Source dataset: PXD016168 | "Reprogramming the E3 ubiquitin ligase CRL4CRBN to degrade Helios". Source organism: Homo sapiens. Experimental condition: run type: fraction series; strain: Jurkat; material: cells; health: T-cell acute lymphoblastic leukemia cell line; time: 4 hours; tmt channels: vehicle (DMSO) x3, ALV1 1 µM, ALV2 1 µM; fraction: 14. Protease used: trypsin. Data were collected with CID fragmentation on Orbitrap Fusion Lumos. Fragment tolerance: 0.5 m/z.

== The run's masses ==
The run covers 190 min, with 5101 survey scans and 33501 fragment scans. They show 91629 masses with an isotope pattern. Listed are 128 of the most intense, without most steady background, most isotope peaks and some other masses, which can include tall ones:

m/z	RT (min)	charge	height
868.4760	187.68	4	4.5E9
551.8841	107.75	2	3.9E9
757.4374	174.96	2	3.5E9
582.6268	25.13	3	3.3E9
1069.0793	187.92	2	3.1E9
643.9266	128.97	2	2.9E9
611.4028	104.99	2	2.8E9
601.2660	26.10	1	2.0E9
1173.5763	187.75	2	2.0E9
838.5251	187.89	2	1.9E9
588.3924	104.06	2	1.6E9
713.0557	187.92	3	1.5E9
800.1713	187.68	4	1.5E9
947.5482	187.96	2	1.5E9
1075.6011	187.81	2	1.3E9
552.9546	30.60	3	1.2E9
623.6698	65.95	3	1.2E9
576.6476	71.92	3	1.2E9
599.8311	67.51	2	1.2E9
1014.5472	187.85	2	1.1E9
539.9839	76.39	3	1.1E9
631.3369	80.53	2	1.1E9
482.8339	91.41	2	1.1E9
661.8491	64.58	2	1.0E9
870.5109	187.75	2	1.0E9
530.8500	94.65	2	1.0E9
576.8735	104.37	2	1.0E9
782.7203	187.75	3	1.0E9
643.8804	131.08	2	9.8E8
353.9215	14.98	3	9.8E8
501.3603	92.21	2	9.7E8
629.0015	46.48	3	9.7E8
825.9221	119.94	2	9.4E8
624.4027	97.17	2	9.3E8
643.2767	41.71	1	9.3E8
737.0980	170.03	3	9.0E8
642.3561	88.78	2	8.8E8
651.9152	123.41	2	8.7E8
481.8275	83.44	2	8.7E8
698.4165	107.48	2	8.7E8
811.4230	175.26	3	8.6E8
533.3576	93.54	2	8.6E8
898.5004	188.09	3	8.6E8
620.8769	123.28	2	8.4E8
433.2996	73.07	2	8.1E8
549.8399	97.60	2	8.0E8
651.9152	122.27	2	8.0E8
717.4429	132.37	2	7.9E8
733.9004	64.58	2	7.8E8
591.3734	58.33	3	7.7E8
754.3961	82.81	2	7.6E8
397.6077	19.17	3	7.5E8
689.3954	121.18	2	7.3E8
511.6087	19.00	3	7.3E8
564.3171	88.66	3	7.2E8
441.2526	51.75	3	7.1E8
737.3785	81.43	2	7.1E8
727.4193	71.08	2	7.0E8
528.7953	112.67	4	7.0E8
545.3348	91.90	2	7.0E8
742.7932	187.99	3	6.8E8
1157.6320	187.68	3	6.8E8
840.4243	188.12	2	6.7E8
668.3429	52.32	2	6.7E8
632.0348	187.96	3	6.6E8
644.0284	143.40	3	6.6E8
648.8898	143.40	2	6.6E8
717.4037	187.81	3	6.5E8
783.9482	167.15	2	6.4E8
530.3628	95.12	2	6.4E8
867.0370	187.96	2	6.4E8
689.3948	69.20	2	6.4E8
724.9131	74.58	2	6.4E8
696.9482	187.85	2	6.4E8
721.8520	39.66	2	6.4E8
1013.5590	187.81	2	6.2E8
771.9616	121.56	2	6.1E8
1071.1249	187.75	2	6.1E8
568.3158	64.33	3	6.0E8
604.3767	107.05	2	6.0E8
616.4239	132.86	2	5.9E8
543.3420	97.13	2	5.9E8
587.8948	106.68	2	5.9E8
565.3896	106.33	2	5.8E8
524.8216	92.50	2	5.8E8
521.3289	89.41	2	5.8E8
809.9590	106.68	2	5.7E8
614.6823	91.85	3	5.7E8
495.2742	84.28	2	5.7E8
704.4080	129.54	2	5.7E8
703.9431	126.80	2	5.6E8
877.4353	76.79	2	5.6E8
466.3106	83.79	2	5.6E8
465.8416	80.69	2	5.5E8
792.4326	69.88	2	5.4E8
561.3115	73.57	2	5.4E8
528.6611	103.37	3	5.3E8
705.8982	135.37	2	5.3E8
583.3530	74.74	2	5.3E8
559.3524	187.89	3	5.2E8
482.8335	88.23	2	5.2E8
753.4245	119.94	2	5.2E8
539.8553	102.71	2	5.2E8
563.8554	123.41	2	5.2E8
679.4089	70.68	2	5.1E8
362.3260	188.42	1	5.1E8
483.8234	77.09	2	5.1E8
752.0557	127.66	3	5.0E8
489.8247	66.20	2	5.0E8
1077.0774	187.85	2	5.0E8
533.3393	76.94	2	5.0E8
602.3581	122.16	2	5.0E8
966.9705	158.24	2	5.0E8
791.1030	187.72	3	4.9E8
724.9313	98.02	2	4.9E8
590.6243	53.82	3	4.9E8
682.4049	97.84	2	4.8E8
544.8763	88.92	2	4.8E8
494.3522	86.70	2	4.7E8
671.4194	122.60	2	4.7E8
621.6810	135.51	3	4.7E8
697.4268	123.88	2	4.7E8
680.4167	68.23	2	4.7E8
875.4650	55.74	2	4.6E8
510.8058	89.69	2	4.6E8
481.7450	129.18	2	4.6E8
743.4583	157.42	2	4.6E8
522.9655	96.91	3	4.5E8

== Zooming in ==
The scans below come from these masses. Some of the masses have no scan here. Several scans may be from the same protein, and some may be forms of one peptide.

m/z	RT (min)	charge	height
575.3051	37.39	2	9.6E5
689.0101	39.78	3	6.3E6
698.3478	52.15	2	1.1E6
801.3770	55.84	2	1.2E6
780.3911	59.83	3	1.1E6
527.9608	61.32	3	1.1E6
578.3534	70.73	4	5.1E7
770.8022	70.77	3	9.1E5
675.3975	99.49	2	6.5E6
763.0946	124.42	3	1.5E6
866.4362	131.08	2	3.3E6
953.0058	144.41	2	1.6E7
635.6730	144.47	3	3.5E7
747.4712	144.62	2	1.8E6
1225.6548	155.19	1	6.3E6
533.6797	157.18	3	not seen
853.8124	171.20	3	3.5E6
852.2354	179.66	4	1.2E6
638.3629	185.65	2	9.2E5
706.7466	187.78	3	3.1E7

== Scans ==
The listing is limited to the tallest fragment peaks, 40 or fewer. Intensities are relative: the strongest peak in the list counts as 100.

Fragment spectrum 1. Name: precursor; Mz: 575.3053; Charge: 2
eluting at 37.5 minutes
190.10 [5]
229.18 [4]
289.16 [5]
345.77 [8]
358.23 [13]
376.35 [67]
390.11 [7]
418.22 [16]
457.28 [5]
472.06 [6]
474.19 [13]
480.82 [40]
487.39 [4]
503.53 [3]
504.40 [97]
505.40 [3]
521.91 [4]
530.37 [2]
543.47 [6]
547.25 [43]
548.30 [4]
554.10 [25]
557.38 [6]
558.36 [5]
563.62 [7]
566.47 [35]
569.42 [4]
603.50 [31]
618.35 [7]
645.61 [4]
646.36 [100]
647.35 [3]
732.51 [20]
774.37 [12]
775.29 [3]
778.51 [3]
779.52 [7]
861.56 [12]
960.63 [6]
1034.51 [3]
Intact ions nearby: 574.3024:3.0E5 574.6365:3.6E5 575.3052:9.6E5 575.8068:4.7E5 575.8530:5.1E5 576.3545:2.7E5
Peptide call: [Acetyl]-M[Oxidation]VEEVQK[TMT6plex]
Estimated confidence: 99%
From: Pleiotropic regulator 1 (PLRG1, O43660)
Peak annotations: 190.10 (b1), 289.16 (b2), 376.35 (y1), 390.11 (a3), 418.22 (b3), 480.82 (y6^2), 487.39 (y2-NH3), 504.40 (y2), 505.40 (y2+i), 547.25 (b4), 548.30 (b4+i), 566.47 (prec-H2O^2), 603.50 (y3), 618.35 (a5), 646.36 (b5), 647.35 (b5+i), 732.51 (y4), 774.37 (b6), 775.29 (b6+i), 861.56 (y5), 960.63 (y6)

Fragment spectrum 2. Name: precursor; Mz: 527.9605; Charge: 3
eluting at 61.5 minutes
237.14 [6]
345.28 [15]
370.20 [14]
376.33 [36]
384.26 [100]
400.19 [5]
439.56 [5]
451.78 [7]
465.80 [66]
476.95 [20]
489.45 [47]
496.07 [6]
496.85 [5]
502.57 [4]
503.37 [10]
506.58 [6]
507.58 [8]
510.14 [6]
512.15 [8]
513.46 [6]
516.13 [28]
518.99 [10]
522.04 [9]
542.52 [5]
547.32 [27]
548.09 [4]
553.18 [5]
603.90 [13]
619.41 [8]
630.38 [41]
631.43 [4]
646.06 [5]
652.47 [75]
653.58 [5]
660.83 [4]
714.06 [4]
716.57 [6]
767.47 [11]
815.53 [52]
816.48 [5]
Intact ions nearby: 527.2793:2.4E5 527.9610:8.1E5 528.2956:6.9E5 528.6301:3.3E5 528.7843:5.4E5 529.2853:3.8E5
Peptide call: [TMT6plex]-N[Deamidated]GEVHYYLK[TMT6plex]
Estimated confidence: 99%
From: Protocadherin Fat 1 (FAT1, Q14517)
Peak annotations: 345.28 (b1), 376.33 (y1), 384.26 (b5^2 or b2-H2O), 465.80 (b6^2), 476.95 (y5^2), 489.45 (y2), 503.37 (a3), 522.04 (prec-H2O^3), 547.32 (b7^2), 603.90 (b8^2), 619.41 (y8^2), 630.38 (b4), 631.43 (b4+i), 652.47 (y3), 653.58 (y3+i), 767.47 (b5), 815.53 (y4), 816.48 (y4+i)

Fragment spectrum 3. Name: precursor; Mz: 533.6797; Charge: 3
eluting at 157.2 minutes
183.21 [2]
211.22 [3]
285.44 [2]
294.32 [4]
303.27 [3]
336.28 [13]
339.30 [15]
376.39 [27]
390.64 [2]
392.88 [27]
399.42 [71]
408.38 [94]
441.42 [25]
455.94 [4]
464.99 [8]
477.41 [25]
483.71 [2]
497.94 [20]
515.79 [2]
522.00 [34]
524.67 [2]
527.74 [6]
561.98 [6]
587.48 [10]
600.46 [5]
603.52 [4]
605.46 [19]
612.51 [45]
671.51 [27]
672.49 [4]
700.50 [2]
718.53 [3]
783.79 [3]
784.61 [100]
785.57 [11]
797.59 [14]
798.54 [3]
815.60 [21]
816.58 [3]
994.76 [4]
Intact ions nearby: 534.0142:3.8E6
Peptide call: [TMT6plex]-SLAVALPLQTK[TMT6plex]
Estimated confidence: 99%
From: Pleiotropic regulator 1 (PLRG1, O43660)
Peak annotations: 303.27 (y3^2), 336.28 (b5^2), 376.39 (y1), 392.88 (b6^2), 399.42 (y5-H2O^2), 408.38 (y5^2), 441.42 (b7^2), 455.94 (y6-H2O^2), 464.99 (y6^2), 477.41 (y2), 497.94 (b8^2), 561.98 (b9^2), 587.48 (y3-H2O), 600.46 (b4), 603.52 (b10-H2O^2), 605.46 (y3), 612.51 (b10^2), 671.51 (b5), 672.49 (b5+i), 700.50 (y4-H2O), 718.53 (y4), 784.61 (b6), 785.57 (b6+i), 797.59 (y5-H2O), 815.60 (y5), 816.58 (y5+i), 994.76 (b8)

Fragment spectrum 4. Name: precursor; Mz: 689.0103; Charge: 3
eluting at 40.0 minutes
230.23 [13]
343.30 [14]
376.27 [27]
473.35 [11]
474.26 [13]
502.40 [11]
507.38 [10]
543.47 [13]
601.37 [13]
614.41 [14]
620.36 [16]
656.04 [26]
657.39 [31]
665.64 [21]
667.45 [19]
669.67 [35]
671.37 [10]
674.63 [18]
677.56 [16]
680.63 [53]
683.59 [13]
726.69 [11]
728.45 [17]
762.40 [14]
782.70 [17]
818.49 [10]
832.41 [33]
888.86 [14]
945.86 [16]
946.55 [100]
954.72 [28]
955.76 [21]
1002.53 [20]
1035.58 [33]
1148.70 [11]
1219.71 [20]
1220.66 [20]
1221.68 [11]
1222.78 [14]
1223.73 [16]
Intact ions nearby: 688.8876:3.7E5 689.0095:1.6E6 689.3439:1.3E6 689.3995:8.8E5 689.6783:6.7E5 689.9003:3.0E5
Peptide call: [TMT6plex]-GNTPESNRDESFVIDR
Estimated confidence: 60%
From: Protocadherin Fat 1 (FAT1, Q14517), if the peptide is right
Peak annotations: 474.26 (a3), 502.40 (y4 or b3), 543.47 (b8^2), 665.64 (b10^2), 669.67 (y11^2), 728.45 (b5), 782.70 (y13^2 or b12^2), 888.86 (b14^2), 945.86 (b15^2)

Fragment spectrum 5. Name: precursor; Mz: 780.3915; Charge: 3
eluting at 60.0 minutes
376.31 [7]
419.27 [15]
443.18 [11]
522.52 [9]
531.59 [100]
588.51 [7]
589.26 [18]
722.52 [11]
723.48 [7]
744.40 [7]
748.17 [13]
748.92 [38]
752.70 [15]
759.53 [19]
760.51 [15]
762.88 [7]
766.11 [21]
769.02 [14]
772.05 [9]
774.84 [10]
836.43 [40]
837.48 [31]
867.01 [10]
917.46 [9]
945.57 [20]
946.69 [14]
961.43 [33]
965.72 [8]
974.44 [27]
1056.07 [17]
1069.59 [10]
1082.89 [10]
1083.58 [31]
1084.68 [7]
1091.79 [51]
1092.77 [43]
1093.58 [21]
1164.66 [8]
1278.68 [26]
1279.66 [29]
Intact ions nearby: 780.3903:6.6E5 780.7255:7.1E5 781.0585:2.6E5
Peptide call: [TMT6plex]-YNTGGNPTEDVSVNSRPFR
Estimated confidence: 90%
From: FYN-binding protein 1 (FYB1, O15117)
Peak annotations: 419.27 (y3), 522.52 (y9-H2O^2), 531.59 (y9^2), 589.26 (y10^2), 722.52 (b5), 752.70 (y13^2), 759.53 (y6-NH3), 774.84 (prec-H2O^3), 836.43 (b6), 945.57 (y8-NH3), 946.69 (y8-NH3+i), 961.43 (b16^2), 974.44 (y18^2), 1082.89 (b18^2), 1278.68 (b10)

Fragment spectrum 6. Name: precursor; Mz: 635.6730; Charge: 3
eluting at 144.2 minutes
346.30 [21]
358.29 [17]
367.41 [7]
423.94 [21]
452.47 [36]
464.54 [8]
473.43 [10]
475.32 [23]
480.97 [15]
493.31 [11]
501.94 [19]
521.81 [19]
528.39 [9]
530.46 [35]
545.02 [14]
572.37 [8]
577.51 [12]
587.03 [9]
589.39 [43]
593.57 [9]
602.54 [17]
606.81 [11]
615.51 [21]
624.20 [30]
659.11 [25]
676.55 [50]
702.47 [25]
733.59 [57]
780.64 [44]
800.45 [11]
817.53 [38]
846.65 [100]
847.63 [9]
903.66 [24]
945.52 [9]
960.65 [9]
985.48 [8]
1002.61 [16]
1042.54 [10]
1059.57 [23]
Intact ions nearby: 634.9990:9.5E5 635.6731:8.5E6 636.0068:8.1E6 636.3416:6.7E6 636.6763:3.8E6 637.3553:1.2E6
Peptide call: [TMT6plex]-FSLVGIGGQDLNEGNR
Estimated confidence: 99%
From: Plastin-2 (LCP1, P13796)
Peak annotations: 346.30 (y3), 367.41 (b5^2), 452.47 (b7^2), 473.43 (y8^2), 475.32 (y4), 480.97 (b8^2), 501.94 (y9^2), 530.46 (y10^2), 545.02 (b9^2), 572.37 (y5-NH3), 577.51 (b3), 587.03 (y11^2), 589.39 (y5), 593.57 (b10-H2O^2), 602.54 (b10^2), 615.51 (y12^2), 659.11 (b11^2), 676.55 (b4), 702.47 (y6), 733.59 (b5), 780.64 (b13^2), 817.53 (y7), 846.65 (b6), 847.63 (b6+i), 903.66 (b7), 945.52 (y8), 960.65 (b8), 985.48 (y9-NH3), 1002.61 (y9), 1042.54 (y10-NH3), 1059.57 (y10)

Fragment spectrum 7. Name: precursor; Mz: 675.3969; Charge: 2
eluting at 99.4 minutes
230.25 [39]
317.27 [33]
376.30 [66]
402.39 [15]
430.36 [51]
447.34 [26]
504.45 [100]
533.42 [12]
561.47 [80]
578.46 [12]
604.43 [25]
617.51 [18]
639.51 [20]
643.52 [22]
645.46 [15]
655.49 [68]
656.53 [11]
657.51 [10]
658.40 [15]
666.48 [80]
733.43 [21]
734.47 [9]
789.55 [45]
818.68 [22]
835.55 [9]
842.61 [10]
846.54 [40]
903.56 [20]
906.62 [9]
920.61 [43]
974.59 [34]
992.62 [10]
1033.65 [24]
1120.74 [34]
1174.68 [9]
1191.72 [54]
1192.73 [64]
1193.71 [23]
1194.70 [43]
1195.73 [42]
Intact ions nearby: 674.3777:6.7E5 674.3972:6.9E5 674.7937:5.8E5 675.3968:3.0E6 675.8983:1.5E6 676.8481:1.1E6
Peptide call: [TMT6plex]-SLMDGLGAK[TMT6plex]
Estimated confidence: 99%
From: Protocadherin Fat 1 (FAT1, Q14517)
Peak annotations: 317.27 (b1), 376.30 (y1), 402.39 (a2), 430.36 (b2), 447.34 (y2), 504.45 (y3), 533.42 (a3), 561.47 (b3), 617.51 (y4), 658.40 (b4-H2O), 666.48 (prec-H2O^2), 733.43 (b5), 734.47 (b5+i), 789.55 (y6), 846.54 (b6), 903.56 (b7), 920.61 (y7), 974.59 (b8), 1033.65 (y8)

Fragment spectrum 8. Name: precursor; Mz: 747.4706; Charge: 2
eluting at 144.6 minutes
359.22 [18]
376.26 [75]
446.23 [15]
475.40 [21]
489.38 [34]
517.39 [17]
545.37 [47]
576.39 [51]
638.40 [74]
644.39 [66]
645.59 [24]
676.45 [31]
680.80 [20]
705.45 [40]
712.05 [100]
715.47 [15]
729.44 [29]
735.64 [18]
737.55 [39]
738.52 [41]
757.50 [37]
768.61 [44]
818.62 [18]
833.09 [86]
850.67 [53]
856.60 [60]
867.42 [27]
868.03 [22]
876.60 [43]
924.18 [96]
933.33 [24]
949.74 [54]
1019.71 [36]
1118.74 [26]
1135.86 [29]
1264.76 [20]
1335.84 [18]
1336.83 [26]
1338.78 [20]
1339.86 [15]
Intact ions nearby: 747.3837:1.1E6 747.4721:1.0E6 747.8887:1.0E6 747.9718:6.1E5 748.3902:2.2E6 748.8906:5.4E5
Peptide call: [TMT6plex]-ESVVLVYVK[TMT6plex]
Estimated confidence: 99%
From: Protocadherin Fat 1 (FAT1, Q14517)
Peak annotations: 359.22 (b1), 376.26 (y1), 446.23 (b2), 475.40 (y2), 517.39 (a3), 545.37 (b3), 638.40 (y3), 644.39 (b4), 645.59 (b4+i), 737.55 (y4), 738.52 (prec-H2O^2), 757.50 (b5), 850.67 (y5), 856.60 (b6), 949.74 (y6), 1019.71 (b7), 1118.74 (b8), 1135.86 (y8)

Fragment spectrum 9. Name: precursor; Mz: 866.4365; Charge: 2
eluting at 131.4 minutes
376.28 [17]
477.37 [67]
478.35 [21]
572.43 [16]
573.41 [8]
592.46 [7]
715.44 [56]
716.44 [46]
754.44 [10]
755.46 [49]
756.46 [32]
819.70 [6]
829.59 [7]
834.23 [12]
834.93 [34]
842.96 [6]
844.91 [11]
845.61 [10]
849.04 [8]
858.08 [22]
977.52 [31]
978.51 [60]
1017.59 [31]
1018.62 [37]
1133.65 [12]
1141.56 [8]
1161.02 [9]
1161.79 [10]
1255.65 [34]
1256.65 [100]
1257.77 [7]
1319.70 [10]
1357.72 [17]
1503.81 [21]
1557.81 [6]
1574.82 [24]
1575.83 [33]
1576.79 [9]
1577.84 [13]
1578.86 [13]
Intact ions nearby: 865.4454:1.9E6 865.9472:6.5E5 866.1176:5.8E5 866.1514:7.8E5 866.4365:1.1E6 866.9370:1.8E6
Peptide call: [TMT6plex]-PSWDFDYDTK[TMT6plex]
Estimated confidence: 99%
From: Protocadherin Fat 1 (FAT1, Q14517)
Peak annotations: 376.28 (y1), 477.37 (y2), 478.35 (y2+i), 572.43 (a3), 592.46 (y3), 715.44 (b4), 755.46 (y4), 977.52 (b6), 1017.59 (y6), 1255.65 (b8)

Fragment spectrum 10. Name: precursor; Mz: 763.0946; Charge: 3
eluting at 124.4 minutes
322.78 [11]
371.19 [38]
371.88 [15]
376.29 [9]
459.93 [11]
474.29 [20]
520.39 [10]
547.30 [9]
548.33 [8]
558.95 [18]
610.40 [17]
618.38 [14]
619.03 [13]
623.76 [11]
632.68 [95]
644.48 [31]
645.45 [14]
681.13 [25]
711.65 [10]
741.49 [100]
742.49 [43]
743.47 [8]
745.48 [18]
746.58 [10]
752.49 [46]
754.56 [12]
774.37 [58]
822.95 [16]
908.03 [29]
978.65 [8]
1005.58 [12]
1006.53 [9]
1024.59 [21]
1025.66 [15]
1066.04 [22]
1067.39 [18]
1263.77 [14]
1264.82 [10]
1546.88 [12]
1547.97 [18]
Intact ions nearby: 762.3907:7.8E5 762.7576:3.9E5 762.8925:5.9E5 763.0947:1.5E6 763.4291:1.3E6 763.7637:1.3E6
Peptide call: [TMT6plex]-EDSK[TMT6plex]PTFPWPPGNK[TMT6plex]
Estimated confidence: 99%
From: FYN-binding protein 1 (FYB1, O15117)
Peak annotations: 322.78 (y4^2), 371.19 (y5^2), 376.29 (y1), 459.93 (b4^2), 474.29 (b2), 547.30 (y3), 558.95 (b6^2), 632.68 (b7^2), 644.48 (y4), 645.45 (y4+i), 681.13 (b8^2), 741.49 (y5), 742.49 (y5+i), 774.37 (b9^2), 1024.59 (y7), 1025.66 (y7+i), 1263.77 (b7), 1264.82 (b7+i), 1546.88 (b9)

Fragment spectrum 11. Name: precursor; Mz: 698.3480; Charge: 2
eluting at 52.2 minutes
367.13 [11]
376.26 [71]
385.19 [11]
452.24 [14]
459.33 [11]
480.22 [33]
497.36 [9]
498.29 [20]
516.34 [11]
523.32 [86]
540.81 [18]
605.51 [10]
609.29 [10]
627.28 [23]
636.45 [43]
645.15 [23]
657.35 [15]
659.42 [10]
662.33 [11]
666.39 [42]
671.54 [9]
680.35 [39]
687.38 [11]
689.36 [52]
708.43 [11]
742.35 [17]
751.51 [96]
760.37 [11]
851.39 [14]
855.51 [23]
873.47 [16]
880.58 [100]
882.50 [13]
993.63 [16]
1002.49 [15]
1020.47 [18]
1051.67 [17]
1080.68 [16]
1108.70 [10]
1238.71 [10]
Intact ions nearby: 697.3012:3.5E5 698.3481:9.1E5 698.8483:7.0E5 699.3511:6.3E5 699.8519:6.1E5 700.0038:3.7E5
Peptide call: EGESLEDLM[Oxidation]K[TMT6plex]
Estimated confidence: 99%
From: Plastin-2 (LCP1, P13796)
Peak annotations: 376.26 (y1), 385.19 (b4-H2O), 497.36 (y6^2), 498.29 (b5-H2O), 516.34 (b5), 523.32 (y2), 540.81 (y7^2), 605.51 (y8^2), 627.28 (b6-H2O), 636.45 (y3), 689.36 (prec-H2O^2), 742.35 (b7-H2O), 751.51 (y4), 760.37 (b7), 855.51 (b8-H2O), 873.47 (b8), 880.58 (y5), 993.63 (y6), 1002.49 (b9-H2O), 1020.47 (b9), 1080.68 (y7)

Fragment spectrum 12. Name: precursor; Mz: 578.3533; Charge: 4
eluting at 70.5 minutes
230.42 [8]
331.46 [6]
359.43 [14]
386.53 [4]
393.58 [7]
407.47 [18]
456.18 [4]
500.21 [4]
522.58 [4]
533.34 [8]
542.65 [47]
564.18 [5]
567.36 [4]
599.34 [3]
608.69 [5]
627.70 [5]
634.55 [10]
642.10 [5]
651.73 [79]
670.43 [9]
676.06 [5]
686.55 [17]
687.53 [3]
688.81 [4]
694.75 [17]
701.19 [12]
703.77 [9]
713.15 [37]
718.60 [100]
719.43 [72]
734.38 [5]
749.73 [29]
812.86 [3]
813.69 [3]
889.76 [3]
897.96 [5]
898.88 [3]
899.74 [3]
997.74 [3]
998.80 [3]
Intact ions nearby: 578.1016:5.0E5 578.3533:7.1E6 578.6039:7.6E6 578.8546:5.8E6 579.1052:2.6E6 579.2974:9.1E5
Peptide call: [TMT6plex]-EPK[TMT6plex]PPFLK[TMT6plex]PTGAGQR
Estimated confidence: 99%
From: FYN-binding protein 1 (FYB1, O15117)
Peak annotations: 359.43 (b1), 407.47 (b3^2), 456.18 (b2), 522.58 (y8^2), 542.65 (b8^3), 634.55 (b7^2), 651.73 (y14^3), 670.43 (b13^3), 686.55 (y7), 687.53 (y7+i), 701.19 (y11^2), 713.15 (b14^3), 749.73 (y12^2)

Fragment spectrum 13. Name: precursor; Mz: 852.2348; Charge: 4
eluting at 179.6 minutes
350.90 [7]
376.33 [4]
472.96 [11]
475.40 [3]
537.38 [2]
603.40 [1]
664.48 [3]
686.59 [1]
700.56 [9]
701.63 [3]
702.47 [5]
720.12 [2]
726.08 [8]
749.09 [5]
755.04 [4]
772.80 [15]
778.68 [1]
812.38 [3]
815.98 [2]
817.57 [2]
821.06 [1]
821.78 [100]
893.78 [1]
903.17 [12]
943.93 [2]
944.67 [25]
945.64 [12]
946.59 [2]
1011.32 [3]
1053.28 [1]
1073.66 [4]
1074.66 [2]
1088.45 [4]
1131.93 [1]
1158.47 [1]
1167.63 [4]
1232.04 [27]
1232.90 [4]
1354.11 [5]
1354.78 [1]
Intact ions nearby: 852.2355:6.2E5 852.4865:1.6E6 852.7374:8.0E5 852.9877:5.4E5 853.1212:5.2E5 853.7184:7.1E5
Peptide call: [TMT6plex]-NIVHC[Carbamidomethyl]DLK[TMT6plex]PENVLLASAEPFPQVK[TMT6plex]
Estimated confidence: 90%
From: Serine/threonine-protein kinase D3 (PRKD3, O94806)
Peak annotations: 350.90 (y4^2), 376.33 (y1), 472.96 (y6^2), 475.40 (y2), 664.48 (b13^3), 700.56 (y4), 701.63 (y4+i), 772.80 (b17-H2O^3 or b17-NH3^3), 821.78 (b18^3), 903.17 (b20^3), 944.67 (y6), 945.64 (y6+i), 1073.66 (y7), 1074.66 (y7+i), 1088.45 (b15^2), 1232.04 (b18^2), 1354.11 (b20^2)

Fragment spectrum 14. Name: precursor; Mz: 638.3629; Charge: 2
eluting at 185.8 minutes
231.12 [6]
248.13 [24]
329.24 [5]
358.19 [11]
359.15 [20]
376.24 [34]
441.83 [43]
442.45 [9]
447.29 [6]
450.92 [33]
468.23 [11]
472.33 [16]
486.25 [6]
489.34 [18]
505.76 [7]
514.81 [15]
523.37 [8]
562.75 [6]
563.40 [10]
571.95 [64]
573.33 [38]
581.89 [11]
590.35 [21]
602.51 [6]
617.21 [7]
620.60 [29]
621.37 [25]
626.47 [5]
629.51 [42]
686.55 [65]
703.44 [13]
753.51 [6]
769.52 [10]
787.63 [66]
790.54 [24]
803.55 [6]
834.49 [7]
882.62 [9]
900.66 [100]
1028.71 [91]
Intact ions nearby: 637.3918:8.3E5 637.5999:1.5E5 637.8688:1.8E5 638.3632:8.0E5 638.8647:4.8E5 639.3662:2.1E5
Peptide call: [TMT6plex]-VLMLTLQND
Estimated confidence: 99%
From: Serine/threonine-protein kinase OSR1 (OXSR1, O95747) (or a close relative)
Peak annotations: 231.12 (y2-NH3), 248.13 (y2), 329.24 (b1), 358.19 (y3-H2O), 359.15 (y3-NH3), 376.24 (y3), 442.45 (b2), 472.33 (y4-NH3), 489.34 (y4), 573.33 (b3), 590.35 (y5), 629.51 (prec-H2O^2), 686.55 (b4), 703.44 (y6), 769.52 (b5-H2O), 787.63 (b5), 834.49 (y7), 882.62 (b6-H2O), 900.66 (b6), 1028.71 (b7)

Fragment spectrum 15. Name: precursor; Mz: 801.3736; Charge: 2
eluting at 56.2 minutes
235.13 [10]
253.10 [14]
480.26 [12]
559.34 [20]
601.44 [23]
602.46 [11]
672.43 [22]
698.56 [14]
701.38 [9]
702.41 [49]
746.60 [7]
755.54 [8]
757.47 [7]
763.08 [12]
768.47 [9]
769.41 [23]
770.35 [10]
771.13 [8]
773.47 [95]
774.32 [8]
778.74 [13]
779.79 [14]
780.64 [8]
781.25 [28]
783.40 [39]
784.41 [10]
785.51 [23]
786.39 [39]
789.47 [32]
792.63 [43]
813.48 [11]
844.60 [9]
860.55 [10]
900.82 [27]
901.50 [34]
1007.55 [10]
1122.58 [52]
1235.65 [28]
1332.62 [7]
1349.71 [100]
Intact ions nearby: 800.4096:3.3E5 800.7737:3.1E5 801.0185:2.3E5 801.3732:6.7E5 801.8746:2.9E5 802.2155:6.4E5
Peptide call: [TMT6plex]-DGNTGDAFDINPH
Estimated confidence: 99%
From: Protocadherin Fat 1 (FAT1, Q14517)
Peak annotations: 235.13 (y2-H2O), 253.10 (y2), 480.26 (y4), 789.47 (b6), 792.63 (prec-H2O^2), 813.48 (y7), 860.55 (b7), 1007.55 (b8), 1122.58 (b9), 1235.65 (b10), 1332.62 (b11-NH3), 1349.71 (b11)

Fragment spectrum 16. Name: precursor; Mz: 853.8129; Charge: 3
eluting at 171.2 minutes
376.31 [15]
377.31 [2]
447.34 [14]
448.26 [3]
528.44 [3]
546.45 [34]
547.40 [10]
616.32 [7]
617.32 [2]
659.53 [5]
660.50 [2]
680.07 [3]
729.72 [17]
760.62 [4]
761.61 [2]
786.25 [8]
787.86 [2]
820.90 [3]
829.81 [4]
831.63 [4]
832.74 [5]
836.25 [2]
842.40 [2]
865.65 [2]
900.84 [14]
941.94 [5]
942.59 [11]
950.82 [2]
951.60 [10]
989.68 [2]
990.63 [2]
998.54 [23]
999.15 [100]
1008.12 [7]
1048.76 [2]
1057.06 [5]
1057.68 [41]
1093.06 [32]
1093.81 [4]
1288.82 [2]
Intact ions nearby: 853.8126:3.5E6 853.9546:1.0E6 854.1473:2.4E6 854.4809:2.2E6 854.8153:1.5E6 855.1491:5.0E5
Peptide call: [TMT6plex]-SLGEPGC[Carbamidomethyl]TQAQVLSAATIVAK[TMT6plex]
Estimated confidence: 90%
From: Talin-1 (TLN1, Q9Y490)
Peak annotations: 376.31 (y1), 377.31 (y1+i), 447.34 (y2), 448.26 (y2+i), 528.44 (y3-H2O), 546.45 (y3), 547.40 (y3+i), 616.32 (b4), 617.32 (b4+i), 659.53 (y4), 660.50 (y4+i), 680.07 (b11^2), 729.72 (b12^2), 760.62 (y5), 761.61 (y5+i), 786.25 (b13^2), 831.63 (y6), 900.84 (b16^2), 941.94 (b17-H2O^2), 989.68 (y8), 998.54 (b18-H2O^2), 1093.06 (b20^2)

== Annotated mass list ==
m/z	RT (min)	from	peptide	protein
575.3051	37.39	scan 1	[Acetyl]-M[Oxidation]VEEVQK[TMT6plex]	PLRG1
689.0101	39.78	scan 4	[TMT6plex]-GNTPESNRDESFVIDR (uncertain)	FAT1, if the peptide is right
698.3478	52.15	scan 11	EGESLEDLM[Oxidation]K[TMT6plex]	LCP1
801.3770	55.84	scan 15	[TMT6plex]-DGNTGDAFDINPH	FAT1
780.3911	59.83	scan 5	[TMT6plex]-YNTGGNPTEDVSVNSRPFR	FYB1
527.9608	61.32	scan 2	[TMT6plex]-N[Deamidated]GEVHYYLK[TMT6plex]	FAT1
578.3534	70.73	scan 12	[TMT6plex]-EPK[TMT6plex]PPFLK[TMT6plex]PTGAGQR	FYB1
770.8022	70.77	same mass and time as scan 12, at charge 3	[TMT6plex]-EPK[TMT6plex]PPFLK[TMT6plex]PTGAGQR	FYB1
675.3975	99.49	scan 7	[TMT6plex]-SLMDGLGAK[TMT6plex]	FAT1
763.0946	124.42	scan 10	[TMT6plex]-EDSK[TMT6plex]PTFPWPPGNK[TMT6plex]	FYB1
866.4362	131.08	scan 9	[TMT6plex]-PSWDFDYDTK[TMT6plex]	FAT1
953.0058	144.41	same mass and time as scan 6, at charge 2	[TMT6plex]-FSLVGIGGQDLNEGNR	LCP1
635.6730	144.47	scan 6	[TMT6plex]-FSLVGIGGQDLNEGNR	LCP1
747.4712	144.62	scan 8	[TMT6plex]-ESVVLVYVK[TMT6plex]	FAT1
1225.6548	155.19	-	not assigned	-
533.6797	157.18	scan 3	[TMT6plex]-SLAVALPLQTK[TMT6plex]	PLRG1
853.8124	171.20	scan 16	[TMT6plex]-SLGEPGC[Carbamidomethyl]TQAQVLSAATIVAK[TMT6plex]	TLN1
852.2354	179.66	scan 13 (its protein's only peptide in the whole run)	[TMT6plex]-NIVHC[Carbamidomethyl]DLK[TMT6plex]PENVLLASAEPFPQVK[TMT6plex]	PRKD3 (rests on one peptide)
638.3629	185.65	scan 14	[TMT6plex]-VLMLTLQND	OXSR1 (or a close relative)
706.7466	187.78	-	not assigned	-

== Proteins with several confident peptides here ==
- Scans 1 and 3: 2 peptides of Pleiotropic regulator 1 (PLRG1, O43660). These scans cover residues 1-7 and 125-135 of its 514 residues.
- Scans 2, 7, 8, 9 and 15: 5 peptides of Protocadherin Fat 1 (FAT1, Q14517). These scans cover residues 629-637, 1703-1715, 2113-2121, 2684-2692 and 4326-4335 of its 4588 residues. Scan 4 may belong here too.
- Scans 5, 10 and 12: 3 peptides of FYN-binding protein 1 (FYB1, O15117). These scans cover residues 4-22, 77-91 and 123-136 of its 783 residues.
- Scans 6 and 11: 2 peptides of Plastin-2 (LCP1, P13796). These scans cover residues 254-263 and 473-488 of its 627 residues.